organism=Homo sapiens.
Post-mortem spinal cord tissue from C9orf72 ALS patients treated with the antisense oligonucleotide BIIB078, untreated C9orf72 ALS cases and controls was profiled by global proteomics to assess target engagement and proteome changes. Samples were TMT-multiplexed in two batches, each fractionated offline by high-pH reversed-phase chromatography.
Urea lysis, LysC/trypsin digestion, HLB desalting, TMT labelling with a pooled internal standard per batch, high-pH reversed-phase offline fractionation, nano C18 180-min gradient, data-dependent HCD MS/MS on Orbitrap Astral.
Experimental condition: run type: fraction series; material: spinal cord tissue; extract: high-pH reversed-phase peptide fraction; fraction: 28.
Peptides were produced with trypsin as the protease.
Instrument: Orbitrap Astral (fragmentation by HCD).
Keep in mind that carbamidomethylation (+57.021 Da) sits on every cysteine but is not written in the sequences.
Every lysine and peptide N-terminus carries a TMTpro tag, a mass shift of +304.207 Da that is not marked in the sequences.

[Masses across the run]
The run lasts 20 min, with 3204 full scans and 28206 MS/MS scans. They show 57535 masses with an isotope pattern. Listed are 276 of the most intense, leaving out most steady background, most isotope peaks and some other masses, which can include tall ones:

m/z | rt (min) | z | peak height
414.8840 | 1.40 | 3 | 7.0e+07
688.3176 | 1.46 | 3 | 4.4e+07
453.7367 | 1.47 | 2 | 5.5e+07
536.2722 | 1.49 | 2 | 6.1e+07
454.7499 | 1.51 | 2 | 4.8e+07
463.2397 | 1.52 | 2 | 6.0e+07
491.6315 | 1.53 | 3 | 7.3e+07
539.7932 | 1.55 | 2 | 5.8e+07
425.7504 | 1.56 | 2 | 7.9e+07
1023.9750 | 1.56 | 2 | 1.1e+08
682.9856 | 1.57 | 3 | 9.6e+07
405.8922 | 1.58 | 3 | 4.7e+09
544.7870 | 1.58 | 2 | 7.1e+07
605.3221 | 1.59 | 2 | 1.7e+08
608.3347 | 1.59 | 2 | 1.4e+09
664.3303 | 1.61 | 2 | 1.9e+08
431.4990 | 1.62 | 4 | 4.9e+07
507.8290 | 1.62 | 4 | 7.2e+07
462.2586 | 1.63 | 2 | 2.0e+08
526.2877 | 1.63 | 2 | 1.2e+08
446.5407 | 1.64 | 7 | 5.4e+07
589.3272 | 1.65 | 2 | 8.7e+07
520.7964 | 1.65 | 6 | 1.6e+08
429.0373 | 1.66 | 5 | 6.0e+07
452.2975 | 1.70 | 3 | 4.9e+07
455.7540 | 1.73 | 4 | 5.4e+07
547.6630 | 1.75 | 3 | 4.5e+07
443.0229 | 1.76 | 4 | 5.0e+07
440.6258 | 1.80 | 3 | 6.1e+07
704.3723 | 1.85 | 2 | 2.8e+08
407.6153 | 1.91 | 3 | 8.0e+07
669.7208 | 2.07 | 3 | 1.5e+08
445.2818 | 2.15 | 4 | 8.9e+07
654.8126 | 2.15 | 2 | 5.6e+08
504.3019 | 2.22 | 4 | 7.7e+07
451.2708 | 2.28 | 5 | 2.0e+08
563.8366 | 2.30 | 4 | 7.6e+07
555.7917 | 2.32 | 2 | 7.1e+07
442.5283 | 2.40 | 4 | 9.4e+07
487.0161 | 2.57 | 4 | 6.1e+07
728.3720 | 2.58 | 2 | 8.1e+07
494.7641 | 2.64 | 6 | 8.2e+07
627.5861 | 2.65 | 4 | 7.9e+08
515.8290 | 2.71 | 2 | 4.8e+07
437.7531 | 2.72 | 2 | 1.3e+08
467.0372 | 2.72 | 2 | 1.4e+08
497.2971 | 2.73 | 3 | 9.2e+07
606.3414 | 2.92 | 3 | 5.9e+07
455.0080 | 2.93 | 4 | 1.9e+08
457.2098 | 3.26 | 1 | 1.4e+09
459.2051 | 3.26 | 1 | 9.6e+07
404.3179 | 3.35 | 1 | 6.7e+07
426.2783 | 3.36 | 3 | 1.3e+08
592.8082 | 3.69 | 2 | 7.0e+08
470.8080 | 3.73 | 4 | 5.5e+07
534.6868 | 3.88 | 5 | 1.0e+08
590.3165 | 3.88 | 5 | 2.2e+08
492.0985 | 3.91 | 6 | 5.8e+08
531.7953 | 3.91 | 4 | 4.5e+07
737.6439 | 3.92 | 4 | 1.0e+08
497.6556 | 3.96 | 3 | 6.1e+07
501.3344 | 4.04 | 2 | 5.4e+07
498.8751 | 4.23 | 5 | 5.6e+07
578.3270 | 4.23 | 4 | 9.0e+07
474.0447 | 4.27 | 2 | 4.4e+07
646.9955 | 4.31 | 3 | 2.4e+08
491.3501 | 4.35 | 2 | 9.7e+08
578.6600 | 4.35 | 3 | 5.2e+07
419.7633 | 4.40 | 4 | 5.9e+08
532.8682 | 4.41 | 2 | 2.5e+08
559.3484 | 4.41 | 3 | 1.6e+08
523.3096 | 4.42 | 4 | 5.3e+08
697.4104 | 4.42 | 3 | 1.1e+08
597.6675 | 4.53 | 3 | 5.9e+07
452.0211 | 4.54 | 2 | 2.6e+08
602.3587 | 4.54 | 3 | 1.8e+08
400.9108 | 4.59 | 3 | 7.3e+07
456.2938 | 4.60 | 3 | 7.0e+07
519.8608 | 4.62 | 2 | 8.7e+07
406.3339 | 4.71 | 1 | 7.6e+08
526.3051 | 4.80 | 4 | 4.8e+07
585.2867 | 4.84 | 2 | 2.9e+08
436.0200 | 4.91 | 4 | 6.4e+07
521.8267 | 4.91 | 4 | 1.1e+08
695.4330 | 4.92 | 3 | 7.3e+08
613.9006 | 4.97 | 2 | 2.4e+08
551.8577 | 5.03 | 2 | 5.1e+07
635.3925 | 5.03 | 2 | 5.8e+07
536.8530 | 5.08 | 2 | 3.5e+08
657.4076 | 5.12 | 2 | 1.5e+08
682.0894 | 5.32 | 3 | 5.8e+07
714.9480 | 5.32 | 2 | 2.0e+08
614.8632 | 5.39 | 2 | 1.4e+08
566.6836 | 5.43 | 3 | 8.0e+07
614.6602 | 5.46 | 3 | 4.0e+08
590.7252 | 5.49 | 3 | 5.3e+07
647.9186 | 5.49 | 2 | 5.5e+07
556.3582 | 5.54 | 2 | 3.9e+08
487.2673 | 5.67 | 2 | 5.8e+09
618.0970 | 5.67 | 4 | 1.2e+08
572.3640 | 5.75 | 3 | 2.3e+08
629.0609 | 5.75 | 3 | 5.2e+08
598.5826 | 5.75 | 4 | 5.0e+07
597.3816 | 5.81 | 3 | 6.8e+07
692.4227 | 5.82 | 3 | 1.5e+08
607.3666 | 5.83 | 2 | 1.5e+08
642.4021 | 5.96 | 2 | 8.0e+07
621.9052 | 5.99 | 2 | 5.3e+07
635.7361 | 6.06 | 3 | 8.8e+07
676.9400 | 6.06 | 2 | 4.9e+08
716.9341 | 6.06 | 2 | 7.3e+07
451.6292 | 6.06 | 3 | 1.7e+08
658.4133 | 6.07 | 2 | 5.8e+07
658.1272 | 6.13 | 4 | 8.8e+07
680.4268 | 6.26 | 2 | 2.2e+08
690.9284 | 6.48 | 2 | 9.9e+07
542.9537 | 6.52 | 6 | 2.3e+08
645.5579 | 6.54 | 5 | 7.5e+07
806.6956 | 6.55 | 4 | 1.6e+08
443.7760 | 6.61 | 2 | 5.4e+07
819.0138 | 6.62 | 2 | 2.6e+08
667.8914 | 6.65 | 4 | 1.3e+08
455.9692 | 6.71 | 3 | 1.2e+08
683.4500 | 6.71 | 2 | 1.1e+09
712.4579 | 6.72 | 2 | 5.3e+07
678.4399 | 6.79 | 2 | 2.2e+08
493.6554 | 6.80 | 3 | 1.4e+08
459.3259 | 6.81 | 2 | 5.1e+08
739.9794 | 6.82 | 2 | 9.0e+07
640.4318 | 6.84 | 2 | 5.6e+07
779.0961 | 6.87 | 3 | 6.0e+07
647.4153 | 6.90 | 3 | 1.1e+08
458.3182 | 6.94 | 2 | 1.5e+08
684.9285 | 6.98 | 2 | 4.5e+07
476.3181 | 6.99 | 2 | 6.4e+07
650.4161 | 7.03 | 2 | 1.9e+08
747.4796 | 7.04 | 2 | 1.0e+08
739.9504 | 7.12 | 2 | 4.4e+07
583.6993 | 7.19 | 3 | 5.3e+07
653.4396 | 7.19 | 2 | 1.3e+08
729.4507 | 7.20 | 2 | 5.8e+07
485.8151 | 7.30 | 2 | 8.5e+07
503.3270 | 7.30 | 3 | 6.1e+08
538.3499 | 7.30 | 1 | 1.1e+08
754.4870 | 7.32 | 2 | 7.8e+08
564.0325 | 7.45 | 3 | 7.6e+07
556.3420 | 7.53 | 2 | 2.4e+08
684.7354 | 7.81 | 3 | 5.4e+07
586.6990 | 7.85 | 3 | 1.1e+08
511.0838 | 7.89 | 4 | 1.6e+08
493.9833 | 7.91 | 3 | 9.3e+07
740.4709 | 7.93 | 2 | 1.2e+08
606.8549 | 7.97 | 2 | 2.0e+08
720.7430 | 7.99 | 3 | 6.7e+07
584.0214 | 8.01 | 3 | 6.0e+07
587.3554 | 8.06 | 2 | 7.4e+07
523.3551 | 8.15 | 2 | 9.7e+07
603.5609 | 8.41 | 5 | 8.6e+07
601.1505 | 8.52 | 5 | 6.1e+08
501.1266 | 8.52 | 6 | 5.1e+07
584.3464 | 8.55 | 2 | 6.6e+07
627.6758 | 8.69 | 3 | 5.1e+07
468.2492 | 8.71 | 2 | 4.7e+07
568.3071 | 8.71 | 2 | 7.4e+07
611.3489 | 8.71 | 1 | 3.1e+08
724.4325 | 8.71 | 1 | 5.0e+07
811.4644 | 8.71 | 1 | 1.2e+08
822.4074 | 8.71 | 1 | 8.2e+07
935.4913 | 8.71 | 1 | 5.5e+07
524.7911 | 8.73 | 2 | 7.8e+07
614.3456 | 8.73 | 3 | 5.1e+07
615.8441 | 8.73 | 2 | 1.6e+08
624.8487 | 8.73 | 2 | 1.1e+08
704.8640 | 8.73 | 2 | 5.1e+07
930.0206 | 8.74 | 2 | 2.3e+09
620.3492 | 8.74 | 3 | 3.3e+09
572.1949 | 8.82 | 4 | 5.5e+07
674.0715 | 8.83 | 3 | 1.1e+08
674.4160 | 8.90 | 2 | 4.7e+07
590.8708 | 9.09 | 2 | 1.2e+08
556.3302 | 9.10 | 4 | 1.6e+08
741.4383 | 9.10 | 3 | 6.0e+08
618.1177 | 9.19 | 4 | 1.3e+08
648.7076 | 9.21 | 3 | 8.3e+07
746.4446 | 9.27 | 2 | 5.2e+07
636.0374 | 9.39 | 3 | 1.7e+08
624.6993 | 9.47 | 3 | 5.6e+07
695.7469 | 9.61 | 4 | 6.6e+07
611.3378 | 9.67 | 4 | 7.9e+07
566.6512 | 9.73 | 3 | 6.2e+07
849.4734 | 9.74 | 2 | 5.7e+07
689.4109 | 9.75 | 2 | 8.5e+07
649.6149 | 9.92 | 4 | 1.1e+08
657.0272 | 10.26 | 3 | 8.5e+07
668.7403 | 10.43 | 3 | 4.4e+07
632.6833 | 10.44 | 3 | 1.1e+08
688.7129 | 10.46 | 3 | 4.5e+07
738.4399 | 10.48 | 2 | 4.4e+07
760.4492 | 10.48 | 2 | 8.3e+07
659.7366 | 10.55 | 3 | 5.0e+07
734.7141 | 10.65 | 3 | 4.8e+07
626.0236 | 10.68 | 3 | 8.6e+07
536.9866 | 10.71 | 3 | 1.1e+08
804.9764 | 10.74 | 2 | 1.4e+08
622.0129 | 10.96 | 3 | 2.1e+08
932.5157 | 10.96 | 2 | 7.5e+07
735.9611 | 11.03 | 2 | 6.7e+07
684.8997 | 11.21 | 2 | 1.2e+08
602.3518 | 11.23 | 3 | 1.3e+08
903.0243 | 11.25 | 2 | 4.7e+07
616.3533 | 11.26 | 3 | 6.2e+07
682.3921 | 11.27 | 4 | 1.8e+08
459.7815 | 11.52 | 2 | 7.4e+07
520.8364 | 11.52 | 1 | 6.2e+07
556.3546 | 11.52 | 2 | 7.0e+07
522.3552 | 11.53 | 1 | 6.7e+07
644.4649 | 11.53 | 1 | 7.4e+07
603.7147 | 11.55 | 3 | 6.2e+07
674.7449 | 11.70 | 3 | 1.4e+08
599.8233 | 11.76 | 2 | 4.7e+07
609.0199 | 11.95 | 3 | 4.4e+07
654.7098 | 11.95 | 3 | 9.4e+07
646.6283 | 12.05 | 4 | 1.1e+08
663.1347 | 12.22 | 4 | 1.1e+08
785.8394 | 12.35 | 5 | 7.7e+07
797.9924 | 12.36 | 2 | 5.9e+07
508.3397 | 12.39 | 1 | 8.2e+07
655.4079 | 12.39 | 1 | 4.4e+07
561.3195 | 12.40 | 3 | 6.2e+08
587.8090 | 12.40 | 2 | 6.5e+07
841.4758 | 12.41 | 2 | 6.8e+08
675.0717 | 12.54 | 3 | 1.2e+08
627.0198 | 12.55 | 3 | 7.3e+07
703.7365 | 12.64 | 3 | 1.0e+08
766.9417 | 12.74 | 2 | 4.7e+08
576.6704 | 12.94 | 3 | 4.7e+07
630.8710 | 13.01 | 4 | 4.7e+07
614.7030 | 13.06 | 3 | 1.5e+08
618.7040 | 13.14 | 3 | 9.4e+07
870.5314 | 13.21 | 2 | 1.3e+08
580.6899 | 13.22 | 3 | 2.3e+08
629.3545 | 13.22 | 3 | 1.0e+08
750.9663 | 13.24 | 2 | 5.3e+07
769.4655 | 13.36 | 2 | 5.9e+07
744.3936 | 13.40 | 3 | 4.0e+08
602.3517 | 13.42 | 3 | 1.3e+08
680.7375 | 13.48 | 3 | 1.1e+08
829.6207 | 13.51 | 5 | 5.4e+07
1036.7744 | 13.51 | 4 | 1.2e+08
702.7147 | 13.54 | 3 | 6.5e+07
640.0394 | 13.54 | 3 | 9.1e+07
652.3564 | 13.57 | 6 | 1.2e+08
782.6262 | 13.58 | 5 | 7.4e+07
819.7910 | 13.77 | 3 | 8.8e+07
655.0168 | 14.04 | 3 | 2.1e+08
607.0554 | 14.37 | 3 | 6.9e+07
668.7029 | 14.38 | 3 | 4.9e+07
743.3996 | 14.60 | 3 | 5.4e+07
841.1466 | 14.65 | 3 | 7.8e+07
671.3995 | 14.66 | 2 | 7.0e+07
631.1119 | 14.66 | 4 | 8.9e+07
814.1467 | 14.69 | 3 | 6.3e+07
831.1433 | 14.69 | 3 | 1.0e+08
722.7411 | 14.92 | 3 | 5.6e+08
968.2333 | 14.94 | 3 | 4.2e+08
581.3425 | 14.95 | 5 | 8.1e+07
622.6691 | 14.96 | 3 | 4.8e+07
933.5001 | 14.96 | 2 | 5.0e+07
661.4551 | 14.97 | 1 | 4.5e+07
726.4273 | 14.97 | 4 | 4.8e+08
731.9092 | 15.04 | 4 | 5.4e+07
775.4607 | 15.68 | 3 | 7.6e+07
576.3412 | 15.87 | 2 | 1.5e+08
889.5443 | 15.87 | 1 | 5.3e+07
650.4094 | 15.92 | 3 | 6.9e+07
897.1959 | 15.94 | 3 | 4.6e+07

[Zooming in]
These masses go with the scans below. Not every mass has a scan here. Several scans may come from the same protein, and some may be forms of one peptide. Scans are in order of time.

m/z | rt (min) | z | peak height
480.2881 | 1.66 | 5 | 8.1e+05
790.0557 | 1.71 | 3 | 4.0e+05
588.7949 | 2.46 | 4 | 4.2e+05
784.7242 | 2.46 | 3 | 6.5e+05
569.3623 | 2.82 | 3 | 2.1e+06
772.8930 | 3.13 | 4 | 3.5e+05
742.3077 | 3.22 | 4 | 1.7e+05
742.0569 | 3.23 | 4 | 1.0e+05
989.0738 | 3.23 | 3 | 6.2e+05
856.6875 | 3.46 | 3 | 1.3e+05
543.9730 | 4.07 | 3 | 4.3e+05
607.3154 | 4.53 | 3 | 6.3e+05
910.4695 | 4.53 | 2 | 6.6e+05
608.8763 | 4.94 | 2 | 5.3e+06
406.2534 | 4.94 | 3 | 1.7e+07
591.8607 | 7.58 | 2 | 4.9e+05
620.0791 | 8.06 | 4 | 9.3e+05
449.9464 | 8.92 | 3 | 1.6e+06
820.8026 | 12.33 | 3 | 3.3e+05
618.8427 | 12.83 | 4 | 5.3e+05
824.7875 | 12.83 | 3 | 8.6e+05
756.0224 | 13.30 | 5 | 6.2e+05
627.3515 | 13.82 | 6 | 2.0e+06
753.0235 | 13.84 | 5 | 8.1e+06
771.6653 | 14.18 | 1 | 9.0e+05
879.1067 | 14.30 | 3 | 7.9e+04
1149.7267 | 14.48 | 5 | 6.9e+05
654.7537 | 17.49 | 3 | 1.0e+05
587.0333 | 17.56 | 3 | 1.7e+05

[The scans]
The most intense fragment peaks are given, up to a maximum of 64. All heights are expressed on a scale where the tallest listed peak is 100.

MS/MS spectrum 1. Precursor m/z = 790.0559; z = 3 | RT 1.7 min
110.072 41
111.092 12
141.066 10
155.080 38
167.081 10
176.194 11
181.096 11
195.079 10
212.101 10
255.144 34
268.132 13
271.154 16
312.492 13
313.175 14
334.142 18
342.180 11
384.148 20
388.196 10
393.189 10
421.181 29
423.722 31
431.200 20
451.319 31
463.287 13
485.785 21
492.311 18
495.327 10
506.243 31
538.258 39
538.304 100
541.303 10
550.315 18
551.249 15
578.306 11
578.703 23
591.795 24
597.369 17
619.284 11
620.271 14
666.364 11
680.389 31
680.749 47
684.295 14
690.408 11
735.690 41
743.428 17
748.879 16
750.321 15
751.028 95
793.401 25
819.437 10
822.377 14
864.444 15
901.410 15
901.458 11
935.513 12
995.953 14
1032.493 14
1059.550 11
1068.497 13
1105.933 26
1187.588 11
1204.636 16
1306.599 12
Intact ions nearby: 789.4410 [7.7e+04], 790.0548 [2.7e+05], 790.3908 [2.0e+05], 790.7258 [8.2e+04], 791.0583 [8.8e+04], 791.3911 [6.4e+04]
Potential peptides:
#1 GTDSQAM[+15.9949]EEEKPEGHV 99%
Peak annotations: H immonium 110.072; y4-H2O²⁺ 212.101; y2 255.144; b2 463.287; y6²⁺ 485.785; y5 538.258; y7-H2O²⁺ 541.303; y7²⁺ 550.315; b3 578.306; b5 793.401; b6 864.444

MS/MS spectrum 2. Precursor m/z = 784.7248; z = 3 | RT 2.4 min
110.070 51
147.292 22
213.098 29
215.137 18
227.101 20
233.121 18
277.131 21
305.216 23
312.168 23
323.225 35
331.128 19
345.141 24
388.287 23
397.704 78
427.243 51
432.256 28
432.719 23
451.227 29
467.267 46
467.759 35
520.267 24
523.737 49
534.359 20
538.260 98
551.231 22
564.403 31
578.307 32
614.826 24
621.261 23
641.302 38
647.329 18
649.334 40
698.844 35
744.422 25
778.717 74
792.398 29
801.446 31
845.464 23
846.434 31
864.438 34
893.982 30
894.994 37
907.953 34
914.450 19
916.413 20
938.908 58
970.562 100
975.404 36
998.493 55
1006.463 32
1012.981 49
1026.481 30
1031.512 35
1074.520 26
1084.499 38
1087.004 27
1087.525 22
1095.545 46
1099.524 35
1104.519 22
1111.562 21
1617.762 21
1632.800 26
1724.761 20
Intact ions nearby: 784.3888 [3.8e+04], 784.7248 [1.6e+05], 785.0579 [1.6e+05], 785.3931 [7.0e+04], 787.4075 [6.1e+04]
Compared with scan 1, the neutral mass is about 15.99 Da lighter. Recurring here: scan 1's b3, b6 and y5.
Potential peptides:
#1 GTDSQAMEEEKPEGHV 90%
Peak annotations: H immonium 110.070; cleaved tag 305.216; y3 312.168; y5 538.260; b3 578.307; y8²⁺ 614.826; b4-H2O 647.329; parent-H2O³⁺ 778.717; b6 864.438; b11²⁺ 907.953; y6 970.562

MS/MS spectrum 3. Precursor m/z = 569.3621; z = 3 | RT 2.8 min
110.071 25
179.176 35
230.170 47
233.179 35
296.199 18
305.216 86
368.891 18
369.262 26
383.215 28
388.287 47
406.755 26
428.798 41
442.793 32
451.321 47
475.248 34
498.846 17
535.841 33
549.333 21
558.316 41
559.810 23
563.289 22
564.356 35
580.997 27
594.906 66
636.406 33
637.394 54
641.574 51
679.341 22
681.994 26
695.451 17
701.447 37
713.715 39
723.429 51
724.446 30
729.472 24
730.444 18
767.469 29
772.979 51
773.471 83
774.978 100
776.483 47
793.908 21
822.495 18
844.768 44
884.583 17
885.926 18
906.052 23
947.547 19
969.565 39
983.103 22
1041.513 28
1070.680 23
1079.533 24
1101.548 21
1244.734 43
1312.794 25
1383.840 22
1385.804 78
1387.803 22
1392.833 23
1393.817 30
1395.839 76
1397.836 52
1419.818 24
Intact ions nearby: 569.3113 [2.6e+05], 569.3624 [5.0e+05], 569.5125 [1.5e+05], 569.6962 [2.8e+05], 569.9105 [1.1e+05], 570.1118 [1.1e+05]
Potential peptides:
#1 KFVSGQK 99%
Peak annotations: cleaved tag 305.216; b1²⁺ 369.262; b2²⁺ 442.793; y1 451.321; b4²⁺ 535.841; b5²⁺ 564.356; y3 636.406; y4 723.429; y5 822.495; b2 884.583; y6 969.565; b4 1070.680

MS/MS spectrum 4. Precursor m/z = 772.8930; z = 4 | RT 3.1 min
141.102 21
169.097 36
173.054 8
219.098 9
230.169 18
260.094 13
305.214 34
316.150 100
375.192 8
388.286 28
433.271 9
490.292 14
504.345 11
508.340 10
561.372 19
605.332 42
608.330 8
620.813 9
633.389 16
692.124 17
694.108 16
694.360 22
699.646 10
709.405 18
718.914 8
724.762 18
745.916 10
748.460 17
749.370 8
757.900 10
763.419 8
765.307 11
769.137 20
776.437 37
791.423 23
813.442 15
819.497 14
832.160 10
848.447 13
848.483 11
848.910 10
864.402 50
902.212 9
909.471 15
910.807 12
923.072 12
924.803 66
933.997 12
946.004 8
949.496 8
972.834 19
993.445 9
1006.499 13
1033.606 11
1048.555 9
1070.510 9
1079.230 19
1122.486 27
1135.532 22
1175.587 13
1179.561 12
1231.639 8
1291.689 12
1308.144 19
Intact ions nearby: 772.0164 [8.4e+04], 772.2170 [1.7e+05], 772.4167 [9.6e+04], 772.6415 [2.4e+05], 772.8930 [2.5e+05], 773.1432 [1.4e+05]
Potential peptides:
#1 GAGDGSDEEVDGKADGAEAKPAE at M+1 99%
Peak annotations: y2 219.098; cleaved tag 305.214; y3 316.150; b2 433.271; b3 490.292; b4 605.332; EAK internal 633.389; y4 748.460; b6 749.370; y5 819.497; b7 864.402; b20³⁺ 924.803; y13²⁺ 933.997; b8 993.445; b15²⁺ 1006.499; b17²⁺ 1070.510; b9 1122.486

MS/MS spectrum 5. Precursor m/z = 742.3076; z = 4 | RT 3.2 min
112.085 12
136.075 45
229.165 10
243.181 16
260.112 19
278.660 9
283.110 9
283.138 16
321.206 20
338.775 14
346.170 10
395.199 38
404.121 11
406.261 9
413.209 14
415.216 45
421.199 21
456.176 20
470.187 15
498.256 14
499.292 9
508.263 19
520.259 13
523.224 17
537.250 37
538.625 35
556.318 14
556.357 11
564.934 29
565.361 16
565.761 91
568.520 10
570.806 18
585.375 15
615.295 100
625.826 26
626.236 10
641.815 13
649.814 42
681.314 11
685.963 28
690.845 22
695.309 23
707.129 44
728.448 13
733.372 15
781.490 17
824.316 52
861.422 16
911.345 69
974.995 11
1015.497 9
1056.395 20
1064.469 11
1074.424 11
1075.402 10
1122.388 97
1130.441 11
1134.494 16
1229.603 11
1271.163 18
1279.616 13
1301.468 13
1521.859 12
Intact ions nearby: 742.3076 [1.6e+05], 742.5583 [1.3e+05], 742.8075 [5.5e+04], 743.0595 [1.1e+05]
Potential peptides:
#1 GHGLCEDGVCVCDAGYSGEDCSTR at M+1 90%
Peak annotations: R-NH3 immonium 112.085; Y immonium 136.075; b3²⁺ 278.660; y3-NH3 346.170; CDAG internal 404.121; b5²⁺ 415.216; y8²⁺ 456.176; b2 499.292; y4 523.224; b7²⁺ 537.250; b3 556.318; b8²⁺ 565.761; b9²⁺ 615.295; b10²⁺ 695.309; y7 824.316; y8 911.345; y9-H2O 1056.395

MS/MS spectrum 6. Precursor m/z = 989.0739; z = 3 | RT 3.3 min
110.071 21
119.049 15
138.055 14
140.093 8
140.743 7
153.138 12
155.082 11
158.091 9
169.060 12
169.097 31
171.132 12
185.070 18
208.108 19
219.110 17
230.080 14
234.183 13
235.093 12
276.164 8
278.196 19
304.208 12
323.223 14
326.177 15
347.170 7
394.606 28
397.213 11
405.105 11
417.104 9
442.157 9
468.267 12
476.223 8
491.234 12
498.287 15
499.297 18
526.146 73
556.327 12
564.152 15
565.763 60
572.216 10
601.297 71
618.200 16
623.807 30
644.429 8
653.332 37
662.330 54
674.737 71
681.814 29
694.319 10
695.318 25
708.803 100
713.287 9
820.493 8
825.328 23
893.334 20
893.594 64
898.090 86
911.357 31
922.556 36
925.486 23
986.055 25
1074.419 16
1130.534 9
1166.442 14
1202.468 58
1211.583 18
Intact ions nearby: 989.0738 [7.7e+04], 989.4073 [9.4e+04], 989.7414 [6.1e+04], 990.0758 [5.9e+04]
Potential peptides:
#1 GHGLCEDGVCVCDAGYSGEDCSTR 90%
Peak annotations: H immonium 110.071; y1-NH3 158.091; y2 276.164; b2 499.297; b3 556.327; b8²⁺ 565.763; b10²⁺ 695.318; y8-H2O 893.334; y8 911.357; y9 1074.419; b8 1130.534; y11 1202.468; b9-H2O 1211.583

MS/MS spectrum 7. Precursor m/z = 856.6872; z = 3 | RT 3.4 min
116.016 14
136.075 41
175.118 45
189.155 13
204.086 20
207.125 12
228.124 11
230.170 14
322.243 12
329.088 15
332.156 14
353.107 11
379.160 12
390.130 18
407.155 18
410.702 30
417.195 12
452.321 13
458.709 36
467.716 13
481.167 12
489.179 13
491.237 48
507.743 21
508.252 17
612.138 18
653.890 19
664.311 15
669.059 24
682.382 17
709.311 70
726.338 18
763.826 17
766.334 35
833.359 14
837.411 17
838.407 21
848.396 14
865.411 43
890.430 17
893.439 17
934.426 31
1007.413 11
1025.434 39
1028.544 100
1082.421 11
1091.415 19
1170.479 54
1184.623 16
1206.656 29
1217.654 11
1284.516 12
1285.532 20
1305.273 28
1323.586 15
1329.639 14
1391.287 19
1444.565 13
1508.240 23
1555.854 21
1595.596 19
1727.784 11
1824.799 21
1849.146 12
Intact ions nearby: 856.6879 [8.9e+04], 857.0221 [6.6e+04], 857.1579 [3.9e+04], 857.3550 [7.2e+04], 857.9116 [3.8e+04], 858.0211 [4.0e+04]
Potential peptides:
#1 CEN[+0.9840]GVCVCNAGYSGEDCGVR 90%
Peak annotations: Y immonium 136.075; y1 175.118; AGYS internal 379.160; y4 491.237; b3 709.311; b4 766.334; a5 837.411; b5 865.411; b6-H2O 1007.413; b6 1025.434; y10-NH3 1082.421; y11 1170.479; b8 1284.516; y13 1444.565

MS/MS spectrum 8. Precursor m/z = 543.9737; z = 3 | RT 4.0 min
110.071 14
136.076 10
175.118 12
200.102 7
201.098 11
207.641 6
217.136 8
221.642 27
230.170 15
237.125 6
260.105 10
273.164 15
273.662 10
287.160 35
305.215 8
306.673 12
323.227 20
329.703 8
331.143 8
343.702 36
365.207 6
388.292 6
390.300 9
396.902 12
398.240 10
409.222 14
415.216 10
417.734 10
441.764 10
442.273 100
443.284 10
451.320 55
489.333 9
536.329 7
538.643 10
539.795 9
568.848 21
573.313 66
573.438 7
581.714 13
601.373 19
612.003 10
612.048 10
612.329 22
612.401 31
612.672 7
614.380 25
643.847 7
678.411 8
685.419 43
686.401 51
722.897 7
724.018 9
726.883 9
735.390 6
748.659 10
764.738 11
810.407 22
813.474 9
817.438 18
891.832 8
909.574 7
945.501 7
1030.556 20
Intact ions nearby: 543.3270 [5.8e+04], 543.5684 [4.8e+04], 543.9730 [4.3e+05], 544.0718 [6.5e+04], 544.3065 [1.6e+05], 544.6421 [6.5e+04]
Potential peptides:
#1 HMLMQAYK 99%
Peak annotations: H immonium 110.071; Y immonium 136.076; QA internal 200.102; b1²⁺ 221.642; MQ internal 260.105; b2²⁺ 287.160; cleaved tag 305.215; MQA internal 331.143; b3²⁺ 343.702; b4²⁺ 409.222; b1 442.273; y1 451.320; b2 573.313; y2 614.380; y3 685.419; b3 686.401; y4 813.474; b4 817.438; b5 945.501

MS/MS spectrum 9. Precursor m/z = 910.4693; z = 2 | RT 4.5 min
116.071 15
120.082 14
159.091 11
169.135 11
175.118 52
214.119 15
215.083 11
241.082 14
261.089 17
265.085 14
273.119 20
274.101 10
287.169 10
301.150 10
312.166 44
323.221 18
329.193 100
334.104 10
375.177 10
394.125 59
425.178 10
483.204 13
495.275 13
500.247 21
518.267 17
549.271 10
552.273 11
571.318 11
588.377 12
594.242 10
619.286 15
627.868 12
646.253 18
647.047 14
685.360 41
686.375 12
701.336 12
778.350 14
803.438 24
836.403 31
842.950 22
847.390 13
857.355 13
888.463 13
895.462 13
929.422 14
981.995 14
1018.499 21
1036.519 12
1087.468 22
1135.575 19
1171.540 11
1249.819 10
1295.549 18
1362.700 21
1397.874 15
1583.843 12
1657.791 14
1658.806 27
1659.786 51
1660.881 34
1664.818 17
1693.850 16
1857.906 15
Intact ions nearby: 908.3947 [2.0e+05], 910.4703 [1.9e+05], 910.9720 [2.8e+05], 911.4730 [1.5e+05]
Potential peptides:
#1 GEESEVTVGGLEPGR 99%
Peak annotations: y1 175.118; VGG internal 214.119; y3-NH3 312.166; y3 329.193; y5 571.318; y7 685.360; b5 836.403; b7-H2O 1018.499; b7 1036.519; b8 1135.575; b11 1362.700

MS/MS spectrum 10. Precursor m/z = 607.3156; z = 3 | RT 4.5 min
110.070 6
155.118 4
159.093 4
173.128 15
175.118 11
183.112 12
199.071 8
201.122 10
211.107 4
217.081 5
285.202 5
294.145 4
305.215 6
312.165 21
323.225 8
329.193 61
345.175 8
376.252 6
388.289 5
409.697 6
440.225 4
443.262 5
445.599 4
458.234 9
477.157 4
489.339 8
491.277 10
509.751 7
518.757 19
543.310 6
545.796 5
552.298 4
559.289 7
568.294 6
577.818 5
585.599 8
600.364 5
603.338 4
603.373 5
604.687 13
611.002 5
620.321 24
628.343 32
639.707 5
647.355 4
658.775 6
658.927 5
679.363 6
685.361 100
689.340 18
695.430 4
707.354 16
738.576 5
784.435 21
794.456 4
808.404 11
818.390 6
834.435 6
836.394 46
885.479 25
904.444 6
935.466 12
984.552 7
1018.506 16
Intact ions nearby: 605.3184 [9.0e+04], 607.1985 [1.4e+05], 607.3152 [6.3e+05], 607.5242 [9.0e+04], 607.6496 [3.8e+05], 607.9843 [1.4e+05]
Same neutral mass as scan 9, in a different charge state and at about the same time. Recurring here: scan 9's b5, y1, y3 and y7.
Potential peptides:
#1 GEESEVTVGGLEPGR 99%
Peak annotations: VT-CO internal 173.128; y1 175.118; VT-H2O internal 183.112; ES-H2O internal 199.071; VT internal 201.122; ES internal 217.081; cleaved tag 305.215; y3-NH3 312.165; y3 329.193; y4-H2O 440.225; y4 458.234; b2 491.277; b3 620.321; y6 628.343; y7 685.361; b4-H2O 689.340; b4 707.354; y8 784.435; a5 808.404; b5-H2O 818.390; b5 836.394; y9 885.479; b6 935.466; y10 984.552; b7-H2O 1018.506

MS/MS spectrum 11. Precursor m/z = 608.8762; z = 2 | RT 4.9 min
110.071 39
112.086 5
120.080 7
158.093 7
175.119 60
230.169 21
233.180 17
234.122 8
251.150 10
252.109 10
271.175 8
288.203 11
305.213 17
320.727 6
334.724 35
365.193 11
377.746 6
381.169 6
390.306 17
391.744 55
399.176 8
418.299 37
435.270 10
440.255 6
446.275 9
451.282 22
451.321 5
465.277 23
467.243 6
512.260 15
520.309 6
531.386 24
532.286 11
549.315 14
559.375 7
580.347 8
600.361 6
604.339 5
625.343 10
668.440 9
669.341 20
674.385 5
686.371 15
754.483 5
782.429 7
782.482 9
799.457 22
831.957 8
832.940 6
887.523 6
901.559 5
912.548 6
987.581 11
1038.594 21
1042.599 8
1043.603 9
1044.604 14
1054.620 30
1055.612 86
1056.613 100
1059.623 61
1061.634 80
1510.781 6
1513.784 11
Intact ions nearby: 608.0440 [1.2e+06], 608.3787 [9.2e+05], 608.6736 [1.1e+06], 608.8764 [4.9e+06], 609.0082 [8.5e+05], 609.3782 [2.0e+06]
Potential peptides:
#1 IIHNFIR 99%
Peak annotations: H immonium 110.071; R-NH3 immonium 112.086; F immonium 120.080; y1-NH3 158.093; y1 175.119; y2-NH3 271.175; y2 288.203; cleaved tag 305.213; IHN internal 365.193; a1 390.306; b4²⁺ 391.744; HNF internal 399.176; b1 418.299; y3 435.270; b5²⁺ 465.277; IHNF internal 512.260; b2 531.386; y4-NH3 532.286; y4 549.315; parent-NH3²⁺ 600.361; b3 668.440; y5-NH3 669.341; y5 686.371; a4 754.483; y6-NH3 782.429; b4 782.482; y6 799.457

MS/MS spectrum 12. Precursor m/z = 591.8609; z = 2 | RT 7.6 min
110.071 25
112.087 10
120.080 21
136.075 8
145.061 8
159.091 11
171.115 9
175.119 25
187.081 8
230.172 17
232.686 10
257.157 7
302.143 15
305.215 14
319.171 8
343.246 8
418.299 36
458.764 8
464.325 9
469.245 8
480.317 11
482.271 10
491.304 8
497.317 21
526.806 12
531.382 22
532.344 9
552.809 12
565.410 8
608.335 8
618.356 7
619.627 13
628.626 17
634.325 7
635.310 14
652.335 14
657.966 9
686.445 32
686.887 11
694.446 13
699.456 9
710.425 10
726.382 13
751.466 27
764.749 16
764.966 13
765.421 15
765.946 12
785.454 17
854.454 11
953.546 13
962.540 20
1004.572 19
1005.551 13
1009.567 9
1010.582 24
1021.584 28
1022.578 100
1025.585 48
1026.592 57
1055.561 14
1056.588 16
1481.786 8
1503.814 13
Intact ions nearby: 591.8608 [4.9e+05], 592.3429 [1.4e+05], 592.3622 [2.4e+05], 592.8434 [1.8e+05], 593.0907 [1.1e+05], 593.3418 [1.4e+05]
Potential peptides:
#1 LLYGLSGR 99%
Peak annotations: R-NH3 immonium 112.087; Y immonium 136.075; y1 175.119; y3-NH3 302.143; cleaved tag 305.215; y3 319.171; b1 418.299; b2 531.382; y6-H2O 634.325; y6-NH3 635.310; y6 652.335; b3 694.446; b4 751.466; y7 765.421

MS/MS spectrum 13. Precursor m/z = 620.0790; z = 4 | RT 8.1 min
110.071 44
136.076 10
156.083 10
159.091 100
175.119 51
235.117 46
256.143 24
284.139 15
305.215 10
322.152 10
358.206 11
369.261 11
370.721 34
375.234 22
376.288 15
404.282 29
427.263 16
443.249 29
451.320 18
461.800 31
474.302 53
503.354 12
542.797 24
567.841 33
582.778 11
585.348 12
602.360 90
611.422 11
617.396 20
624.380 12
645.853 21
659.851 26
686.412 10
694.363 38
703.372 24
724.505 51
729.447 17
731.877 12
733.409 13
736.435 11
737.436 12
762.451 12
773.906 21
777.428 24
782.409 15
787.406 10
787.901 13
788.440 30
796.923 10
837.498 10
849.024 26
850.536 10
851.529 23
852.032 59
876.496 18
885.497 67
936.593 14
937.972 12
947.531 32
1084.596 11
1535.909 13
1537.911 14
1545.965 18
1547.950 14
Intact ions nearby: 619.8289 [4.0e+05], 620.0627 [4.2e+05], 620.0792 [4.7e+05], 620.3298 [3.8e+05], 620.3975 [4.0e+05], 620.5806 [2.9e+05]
Potential peptides:
#1 VVGGCVAHPHSWPWQVSLR at M+1 99%
Peak annotations: H immonium 110.071; W immonium 159.091; y1 175.119; HP internal 235.117; WP-CO internal 256.143; WP internal 284.139; cleaved tag 305.215; PHS internal 322.152; y3-NH3 358.206; y3 375.234; a1 376.288; b1 404.282; y7²⁺ 443.249; y4 474.302; b2 503.354; b8²⁺ 542.797; y5 602.360; b4 617.396; b10²⁺ 659.851; b11-H2O²⁺ 694.363; b11²⁺ 703.372; b5 777.428; b12-H2O²⁺ 787.406; b12-H2O²⁺+i 787.901; y6 788.440; b6 876.496; y7 885.497; b14²⁺ 937.972; b7 947.531; b8 1084.596

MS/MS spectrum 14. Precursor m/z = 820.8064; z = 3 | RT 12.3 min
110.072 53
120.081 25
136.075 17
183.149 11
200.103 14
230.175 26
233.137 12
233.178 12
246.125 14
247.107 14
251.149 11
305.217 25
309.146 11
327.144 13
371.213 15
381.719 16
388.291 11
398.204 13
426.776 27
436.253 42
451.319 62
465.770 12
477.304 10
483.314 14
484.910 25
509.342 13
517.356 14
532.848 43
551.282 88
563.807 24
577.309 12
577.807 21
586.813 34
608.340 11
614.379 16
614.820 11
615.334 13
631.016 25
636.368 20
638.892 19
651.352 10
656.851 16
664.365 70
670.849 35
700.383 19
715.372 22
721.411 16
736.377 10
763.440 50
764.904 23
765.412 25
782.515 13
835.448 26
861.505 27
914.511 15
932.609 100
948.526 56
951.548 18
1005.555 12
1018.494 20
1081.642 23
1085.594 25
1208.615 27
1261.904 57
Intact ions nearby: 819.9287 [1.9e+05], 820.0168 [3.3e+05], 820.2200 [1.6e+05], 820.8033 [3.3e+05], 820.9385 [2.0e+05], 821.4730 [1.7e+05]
Potential peptides:
#1 TSQDVLHSWAVPTLGLK 99%
Peak annotations: H immonium 110.072; y1 451.319; b8-H2O²⁺ 577.807; b8²⁺ 586.813; b9-H2O²⁺ 670.849; b10²⁺ 715.372; b4 736.377; b11²⁺ 764.904; b11²⁺+i 765.412; b5 835.448; y6 932.609; b6 948.526; b16²⁺ 1005.555; b7 1085.594

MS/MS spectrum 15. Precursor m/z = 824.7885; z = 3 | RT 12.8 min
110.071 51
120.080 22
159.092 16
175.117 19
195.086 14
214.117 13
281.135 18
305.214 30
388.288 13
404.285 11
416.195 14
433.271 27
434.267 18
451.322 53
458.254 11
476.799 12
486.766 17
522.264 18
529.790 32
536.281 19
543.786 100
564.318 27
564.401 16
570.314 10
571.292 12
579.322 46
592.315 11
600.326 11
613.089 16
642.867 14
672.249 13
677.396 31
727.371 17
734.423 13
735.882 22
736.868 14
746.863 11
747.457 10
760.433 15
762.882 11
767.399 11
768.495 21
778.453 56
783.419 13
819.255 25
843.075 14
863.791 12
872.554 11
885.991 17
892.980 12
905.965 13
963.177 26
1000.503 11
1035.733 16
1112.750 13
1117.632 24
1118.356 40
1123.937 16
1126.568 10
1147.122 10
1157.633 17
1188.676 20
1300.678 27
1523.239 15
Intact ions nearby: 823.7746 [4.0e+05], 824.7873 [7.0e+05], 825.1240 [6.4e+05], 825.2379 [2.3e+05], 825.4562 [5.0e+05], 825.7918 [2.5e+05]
Potential peptides:
#1 GAMLTHGNVVADFSGFLK 99%
Peak annotations: H immonium 110.071; F immonium 120.080; HG internal 195.086; NV internal 214.117; cleaved tag 305.214; b2 433.271; y1 451.322; b6²⁺ 458.254; b7²⁺ 486.766; b8²⁺ 543.786; b3 564.318; y2 564.401; b10²⁺ 642.867; b4 677.396; b12-NH3²⁺ 727.371; b12²⁺ 735.882; b5-H2O 760.433; y4 768.495; b5 778.453; y7 1117.632; y8 1188.676

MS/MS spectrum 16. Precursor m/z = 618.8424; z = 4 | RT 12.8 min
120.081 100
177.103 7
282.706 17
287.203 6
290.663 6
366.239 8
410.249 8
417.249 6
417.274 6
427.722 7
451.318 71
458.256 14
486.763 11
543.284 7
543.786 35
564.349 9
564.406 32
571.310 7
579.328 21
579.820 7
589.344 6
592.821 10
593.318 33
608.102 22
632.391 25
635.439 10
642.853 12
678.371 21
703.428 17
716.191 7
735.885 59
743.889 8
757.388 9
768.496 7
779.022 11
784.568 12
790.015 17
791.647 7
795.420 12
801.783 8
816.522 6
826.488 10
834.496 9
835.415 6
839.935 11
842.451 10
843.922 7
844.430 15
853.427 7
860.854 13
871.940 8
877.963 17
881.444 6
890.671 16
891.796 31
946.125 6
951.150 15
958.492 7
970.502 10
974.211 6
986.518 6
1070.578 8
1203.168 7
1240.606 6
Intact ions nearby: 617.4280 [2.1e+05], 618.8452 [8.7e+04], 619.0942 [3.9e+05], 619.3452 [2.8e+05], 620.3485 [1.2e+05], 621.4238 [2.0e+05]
Same neutral mass as scan 15, at another charge and at about the same time. The peaks in common include scan 15's b6²⁺, b7²⁺, b8²⁺, b10²⁺, b12²⁺, y1, y2 and y4.
Potential peptides:
#1 GAMLTHGNVVADFSGFLK 99%
Peak annotations: F immonium 120.081; y2²⁺ 282.706; y1 451.318; b6²⁺ 458.256; b7²⁺ 486.763; b8²⁺ 543.786; y2 564.406; b9²⁺ 593.318; b10²⁺ 642.853; b11²⁺ 678.371; b12²⁺ 735.885; y4 768.496; b14-H2O²⁺ 843.922; b14-NH3²⁺ 844.430; b15²⁺ 881.444

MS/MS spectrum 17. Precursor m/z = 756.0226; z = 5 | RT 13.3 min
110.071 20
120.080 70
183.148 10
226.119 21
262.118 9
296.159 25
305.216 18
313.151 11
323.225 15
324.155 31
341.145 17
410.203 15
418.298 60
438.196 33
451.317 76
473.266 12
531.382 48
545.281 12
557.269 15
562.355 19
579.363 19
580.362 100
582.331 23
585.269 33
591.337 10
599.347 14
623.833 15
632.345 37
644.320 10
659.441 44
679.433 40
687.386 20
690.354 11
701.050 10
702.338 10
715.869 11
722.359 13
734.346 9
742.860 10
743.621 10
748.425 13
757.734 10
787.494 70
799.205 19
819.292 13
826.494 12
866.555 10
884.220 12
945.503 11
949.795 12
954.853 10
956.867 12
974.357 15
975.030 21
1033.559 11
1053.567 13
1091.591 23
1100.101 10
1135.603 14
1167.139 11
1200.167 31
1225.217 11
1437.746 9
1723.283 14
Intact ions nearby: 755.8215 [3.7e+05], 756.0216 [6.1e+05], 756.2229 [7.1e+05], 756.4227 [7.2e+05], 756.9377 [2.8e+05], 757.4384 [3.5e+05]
Potential peptides:
#1 LIQQPQNASM[+15.9949]FVNRPALGILPPENFVEK at M+1 75%
#2 LIQQPQNASMFVNRP[+15.9949]ALGILPPENFVEK at M+1 15%
#3 something else 10%
Peak annotations (best match): F immonium 120.080; QP internal 226.119; NF internal 262.118; cleaved tag 305.216; PPE internal 324.155; PEN internal 341.145; b1 418.298; PPEN internal 438.196; y1 451.317; b2 531.382; y2-H2O 562.355; y2 580.362; PPENF internal 585.269; y8-NH3²⁺ 623.833; y8²⁺ 632.345; b3 659.441; y3 679.433; b4 787.494; y4 826.494; b5-H2O 866.555; b19²⁺ 1200.167; y23-NH3²⁺ 1437.746

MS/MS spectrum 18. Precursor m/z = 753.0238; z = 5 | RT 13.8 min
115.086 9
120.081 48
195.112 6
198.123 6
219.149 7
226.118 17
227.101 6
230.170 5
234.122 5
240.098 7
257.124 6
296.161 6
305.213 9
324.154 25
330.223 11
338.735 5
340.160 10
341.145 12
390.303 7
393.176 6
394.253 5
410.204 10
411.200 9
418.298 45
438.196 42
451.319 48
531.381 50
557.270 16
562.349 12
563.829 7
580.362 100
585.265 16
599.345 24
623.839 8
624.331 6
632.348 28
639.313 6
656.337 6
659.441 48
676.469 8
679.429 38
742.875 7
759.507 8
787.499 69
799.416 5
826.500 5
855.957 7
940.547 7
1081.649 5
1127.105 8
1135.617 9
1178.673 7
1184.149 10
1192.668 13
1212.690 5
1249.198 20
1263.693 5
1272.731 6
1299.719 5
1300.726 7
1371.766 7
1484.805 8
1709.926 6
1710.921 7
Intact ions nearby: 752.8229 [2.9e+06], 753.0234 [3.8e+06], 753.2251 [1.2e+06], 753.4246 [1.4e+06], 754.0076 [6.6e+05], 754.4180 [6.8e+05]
Potential peptides:
#1 LIQQPQNASMFVNRPALGILPPENFVEK at M+2 80%
#2 LIQQPQNASMFVN[+0.9840]RPALGILPPENFVEK at M+1 10%
Peak annotations (best match): F immonium 120.081; PP internal 195.112; QP-CO internal 198.123; QP internal 226.118; PE internal 227.101; QQ internal 257.124; cleaved tag 305.213; PPE internal 324.154; PQN internal 340.160; PEN internal 341.145; a1 390.303; PQNA internal 411.200; b1 418.298; PPEN internal 438.196; y1 451.319; b2 531.381; y2-H2O 562.349; y2 580.362; PPENF internal 585.265; y8-NH3²⁺ 623.839; y8²⁺ 632.348; b3 659.441; y3 679.429; a4 759.507; b4 787.499; y4 826.500; y5 940.547; b18-NH3²⁺ 1127.105; b18²⁺ 1135.617; y8 1263.693

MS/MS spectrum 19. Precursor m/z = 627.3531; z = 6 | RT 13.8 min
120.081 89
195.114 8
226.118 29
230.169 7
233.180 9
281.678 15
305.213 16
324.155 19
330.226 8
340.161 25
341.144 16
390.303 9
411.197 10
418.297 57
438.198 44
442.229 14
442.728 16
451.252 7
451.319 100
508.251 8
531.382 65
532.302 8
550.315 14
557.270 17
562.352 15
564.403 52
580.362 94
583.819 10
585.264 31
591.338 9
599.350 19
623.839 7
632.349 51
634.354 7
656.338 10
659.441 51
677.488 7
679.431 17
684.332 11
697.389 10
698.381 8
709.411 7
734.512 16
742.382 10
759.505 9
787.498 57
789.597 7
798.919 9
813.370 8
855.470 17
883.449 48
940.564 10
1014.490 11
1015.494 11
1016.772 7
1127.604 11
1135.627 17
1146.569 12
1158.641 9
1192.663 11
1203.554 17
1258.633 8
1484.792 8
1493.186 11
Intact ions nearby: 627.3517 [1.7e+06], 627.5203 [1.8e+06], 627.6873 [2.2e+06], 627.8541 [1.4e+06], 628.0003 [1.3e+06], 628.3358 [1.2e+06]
Potential peptides:
#1 LIQQPQNASMFVNRPALGILPPENFVEK 90%
Peak annotations: F immonium 120.081; PP internal 195.114; QP internal 226.118; y2-H2O²⁺ 281.678; cleaved tag 305.213; PPE internal 324.155; PQN internal 340.161; PEN internal 341.144; a1 390.303; PQNA internal 411.197; b1 418.297; PPEN internal 438.198; y1 451.319; b2 531.382; y2-H2O 562.352; y2 580.362; y7²⁺ 583.819; PPENF internal 585.264; y8-NH3²⁺ 623.839; y8²⁺ 632.349; b3 659.441; y3 679.431; PPENFV internal 684.332; a4 759.505; b4 787.498; b18²⁺ 1135.627

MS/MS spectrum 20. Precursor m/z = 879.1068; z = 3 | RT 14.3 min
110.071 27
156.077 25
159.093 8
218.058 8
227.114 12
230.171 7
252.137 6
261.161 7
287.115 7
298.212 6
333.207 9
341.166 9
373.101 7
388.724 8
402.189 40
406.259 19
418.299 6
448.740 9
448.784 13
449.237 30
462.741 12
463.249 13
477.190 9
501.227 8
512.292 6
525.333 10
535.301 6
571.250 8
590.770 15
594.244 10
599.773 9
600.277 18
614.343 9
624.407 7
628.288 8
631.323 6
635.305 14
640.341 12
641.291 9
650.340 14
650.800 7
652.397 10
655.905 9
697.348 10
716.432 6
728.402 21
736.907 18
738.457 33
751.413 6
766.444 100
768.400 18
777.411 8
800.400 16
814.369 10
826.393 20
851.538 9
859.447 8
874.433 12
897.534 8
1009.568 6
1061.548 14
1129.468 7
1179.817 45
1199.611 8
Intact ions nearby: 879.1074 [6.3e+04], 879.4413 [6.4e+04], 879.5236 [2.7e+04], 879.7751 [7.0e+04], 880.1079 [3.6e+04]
Potential peptides:
#1 FGMHFCGGTLISPEWVLTAAH 75%
#2 something else 25%
Peak annotations: H immonium 110.071; y1 156.077; W immonium 159.093; y2 227.114; b5²⁺ 462.741; y5 512.292; b8-H2O²⁺ 590.770; b8²⁺ 599.773; b3 640.341; b9-H2O²⁺ 641.291; b4 777.411

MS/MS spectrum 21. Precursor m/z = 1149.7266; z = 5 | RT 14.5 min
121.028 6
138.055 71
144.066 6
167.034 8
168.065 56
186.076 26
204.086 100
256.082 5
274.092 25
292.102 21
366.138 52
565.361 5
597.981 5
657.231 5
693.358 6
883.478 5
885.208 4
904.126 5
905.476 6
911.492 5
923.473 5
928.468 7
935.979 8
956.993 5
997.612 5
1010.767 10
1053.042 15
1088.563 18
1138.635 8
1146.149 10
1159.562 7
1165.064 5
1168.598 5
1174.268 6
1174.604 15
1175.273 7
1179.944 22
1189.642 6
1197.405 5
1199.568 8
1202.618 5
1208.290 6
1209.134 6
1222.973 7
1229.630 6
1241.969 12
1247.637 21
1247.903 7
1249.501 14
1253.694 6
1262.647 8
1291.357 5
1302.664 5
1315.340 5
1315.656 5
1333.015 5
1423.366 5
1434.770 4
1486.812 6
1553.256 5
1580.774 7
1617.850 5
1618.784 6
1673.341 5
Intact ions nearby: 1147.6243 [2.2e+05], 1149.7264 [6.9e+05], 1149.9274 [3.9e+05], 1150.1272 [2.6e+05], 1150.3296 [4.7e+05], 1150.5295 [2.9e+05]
Potential peptides:
#1 ICDLLVANNHFAHFFAPQN[+2204.7724]LTNMNK at M+2 90%
Peak annotations: HexNAc fragment oxonium 138.055; HexNAc fragment oxonium 144.066; HexNAc-2H2O oxonium 168.065; HexNAc-H2O oxonium 186.076; HexNAc oxonium 204.086; NeuAc-H2O oxonium 274.092; NeuAc oxonium 292.102; HexHexNAc oxonium 366.138; y2 565.361; HexHexNAcNeuAc oxonium 657.231; b3 693.358; Y0⁴⁺ 885.208; b13²⁺ 905.476; y5 911.492; Y1⁴⁺ 935.979; y7 1138.635; y17-NH3²⁺ 1159.562; Y0³⁺ 1179.944; Y1³⁺ 1247.637; Y2³⁺ 1315.340; Y4³⁺ 1423.366; y10 1434.770

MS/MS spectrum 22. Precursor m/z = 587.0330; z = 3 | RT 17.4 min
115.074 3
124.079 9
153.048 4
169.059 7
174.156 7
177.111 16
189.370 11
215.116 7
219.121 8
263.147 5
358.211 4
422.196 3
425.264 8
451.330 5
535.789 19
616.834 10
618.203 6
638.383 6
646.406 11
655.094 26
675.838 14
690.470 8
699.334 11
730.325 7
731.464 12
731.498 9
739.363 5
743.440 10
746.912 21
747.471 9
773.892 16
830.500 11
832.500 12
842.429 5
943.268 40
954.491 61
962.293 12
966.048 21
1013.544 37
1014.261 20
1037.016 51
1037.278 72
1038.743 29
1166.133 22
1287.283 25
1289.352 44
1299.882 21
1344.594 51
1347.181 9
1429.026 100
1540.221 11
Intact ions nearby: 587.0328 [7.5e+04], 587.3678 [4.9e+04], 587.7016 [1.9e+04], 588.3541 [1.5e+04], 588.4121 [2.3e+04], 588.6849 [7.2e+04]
Potential peptides: no reliable match

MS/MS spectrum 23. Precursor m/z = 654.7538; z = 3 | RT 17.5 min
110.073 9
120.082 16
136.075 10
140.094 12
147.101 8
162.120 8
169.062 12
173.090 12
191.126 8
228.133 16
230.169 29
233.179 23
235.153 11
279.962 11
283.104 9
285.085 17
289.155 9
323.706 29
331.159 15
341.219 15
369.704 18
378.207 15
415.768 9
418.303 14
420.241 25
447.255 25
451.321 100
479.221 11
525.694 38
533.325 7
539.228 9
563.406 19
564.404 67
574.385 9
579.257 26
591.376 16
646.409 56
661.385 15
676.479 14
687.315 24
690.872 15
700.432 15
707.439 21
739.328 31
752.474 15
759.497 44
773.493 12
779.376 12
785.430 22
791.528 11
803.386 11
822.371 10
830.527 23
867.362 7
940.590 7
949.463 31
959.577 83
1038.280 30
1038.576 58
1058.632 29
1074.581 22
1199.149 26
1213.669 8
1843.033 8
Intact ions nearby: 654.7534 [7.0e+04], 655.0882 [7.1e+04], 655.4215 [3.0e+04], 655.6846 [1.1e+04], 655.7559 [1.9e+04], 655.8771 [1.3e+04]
Potential peptides:
#1 N[+0.9840]LLLAEVINIIK 99%
Peak annotations: INI internal 341.219; b1 420.241; y1 451.321; b2 533.325; y2 564.404; b3 646.409; b4 759.497; y4 791.528; b5 830.527; b6 959.577; b7 1058.632

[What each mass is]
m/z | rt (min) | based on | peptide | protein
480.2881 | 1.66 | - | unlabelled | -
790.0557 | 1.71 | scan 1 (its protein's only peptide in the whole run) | GTDSQAM[+15.9949]EEEKPEGHV | FKBP5 (rests on one peptide)
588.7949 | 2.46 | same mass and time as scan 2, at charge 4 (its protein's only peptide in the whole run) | GTDSQAMEEEKPEGHV | FKBP5 (rests on one peptide)
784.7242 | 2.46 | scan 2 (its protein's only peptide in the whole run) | GTDSQAMEEEKPEGHV | FKBP5 (rests on one peptide)
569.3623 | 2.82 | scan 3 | KFVSGQK | UQCRC2
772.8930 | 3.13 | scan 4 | GAGDGSDEEVDGKADGAEAKPAE at M+1 | MYH9
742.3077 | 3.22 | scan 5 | GHGLCEDGVCVCDAGYSGEDCSTR at M+1 | TNXB
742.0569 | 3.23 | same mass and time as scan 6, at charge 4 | GHGLCEDGVCVCDAGYSGEDCSTR | TNXB
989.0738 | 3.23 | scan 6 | GHGLCEDGVCVCDAGYSGEDCSTR | TNXB
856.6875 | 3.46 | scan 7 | CEN[+0.9840]GVCVCNAGYSGEDCGVR | TNXB
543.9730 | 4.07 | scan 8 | HMLMQAYK | LANCL2
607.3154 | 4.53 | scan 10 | GEESEVTVGGLEPGR | TNXB
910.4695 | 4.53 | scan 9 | GEESEVTVGGLEPGR | TNXB
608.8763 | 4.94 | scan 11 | IIHNFIR | LANCL2
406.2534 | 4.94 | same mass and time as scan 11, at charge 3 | IIHNFIR | LANCL2
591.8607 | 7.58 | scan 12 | LLYGLSGR | TNXB
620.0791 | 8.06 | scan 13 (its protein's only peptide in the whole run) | VVGGCVAHPHSWPWQVSLR at M+1 | PLG (rests on one peptide)
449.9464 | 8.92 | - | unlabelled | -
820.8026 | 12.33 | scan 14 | TSQDVLHSWAVPTLGLK | MT-CO2
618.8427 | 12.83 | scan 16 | GAMLTHGNVVADFSGFLK | ACSL6
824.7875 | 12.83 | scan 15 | GAMLTHGNVVADFSGFLK | ACSL6
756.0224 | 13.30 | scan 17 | LIQQPQNASM[+15.9949]FVNRPALGILPPENFVEK at M+1 (site uncertain) | ABAT
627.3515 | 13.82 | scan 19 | LIQQPQNASMFVNRPALGILPPENFVEK | ABAT
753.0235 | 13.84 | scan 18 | LIQQPQNASMFVNRPALGILPPENFVEK at M+2 (uncertain) | ABAT
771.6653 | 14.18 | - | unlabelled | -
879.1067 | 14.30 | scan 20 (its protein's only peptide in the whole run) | FGMHFCGGTLISPEWVLTAAH (uncertain) | PLG, if the peptide is right (rests on one peptide)
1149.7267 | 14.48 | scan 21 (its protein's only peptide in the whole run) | ICDLLVANNHFAHFFAPQN[+2204.7724]LTNMNK at M+2 | ITIH1 (rests on one peptide)
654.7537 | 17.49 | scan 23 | N[+0.9840]LLLAEVINIIK | ABAT
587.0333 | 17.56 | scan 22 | unlabelled | -

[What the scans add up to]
- Scans 5, 6, 7, 9, 10 and 12: 4 peptides of Tenascin-X (TNXB, P22105). These scans cover residues 445-464, 534-557, 2143-2157 and 3422-3429 of its 4244 residues.
- Scans 8 and 11: 2 peptides of LanC-like protein 2 (LANCL2, Q9NS86). These scans cover residues 69-75 and 329-336 of its 450 residues.
- Scans 17, 18, 19 and 23: 2 peptides of 4-aminobutyrate aminotransferase, mitochondrial (ABAT, P80404). These scans cover residues 115-142 and 389-400 of its 500 residues.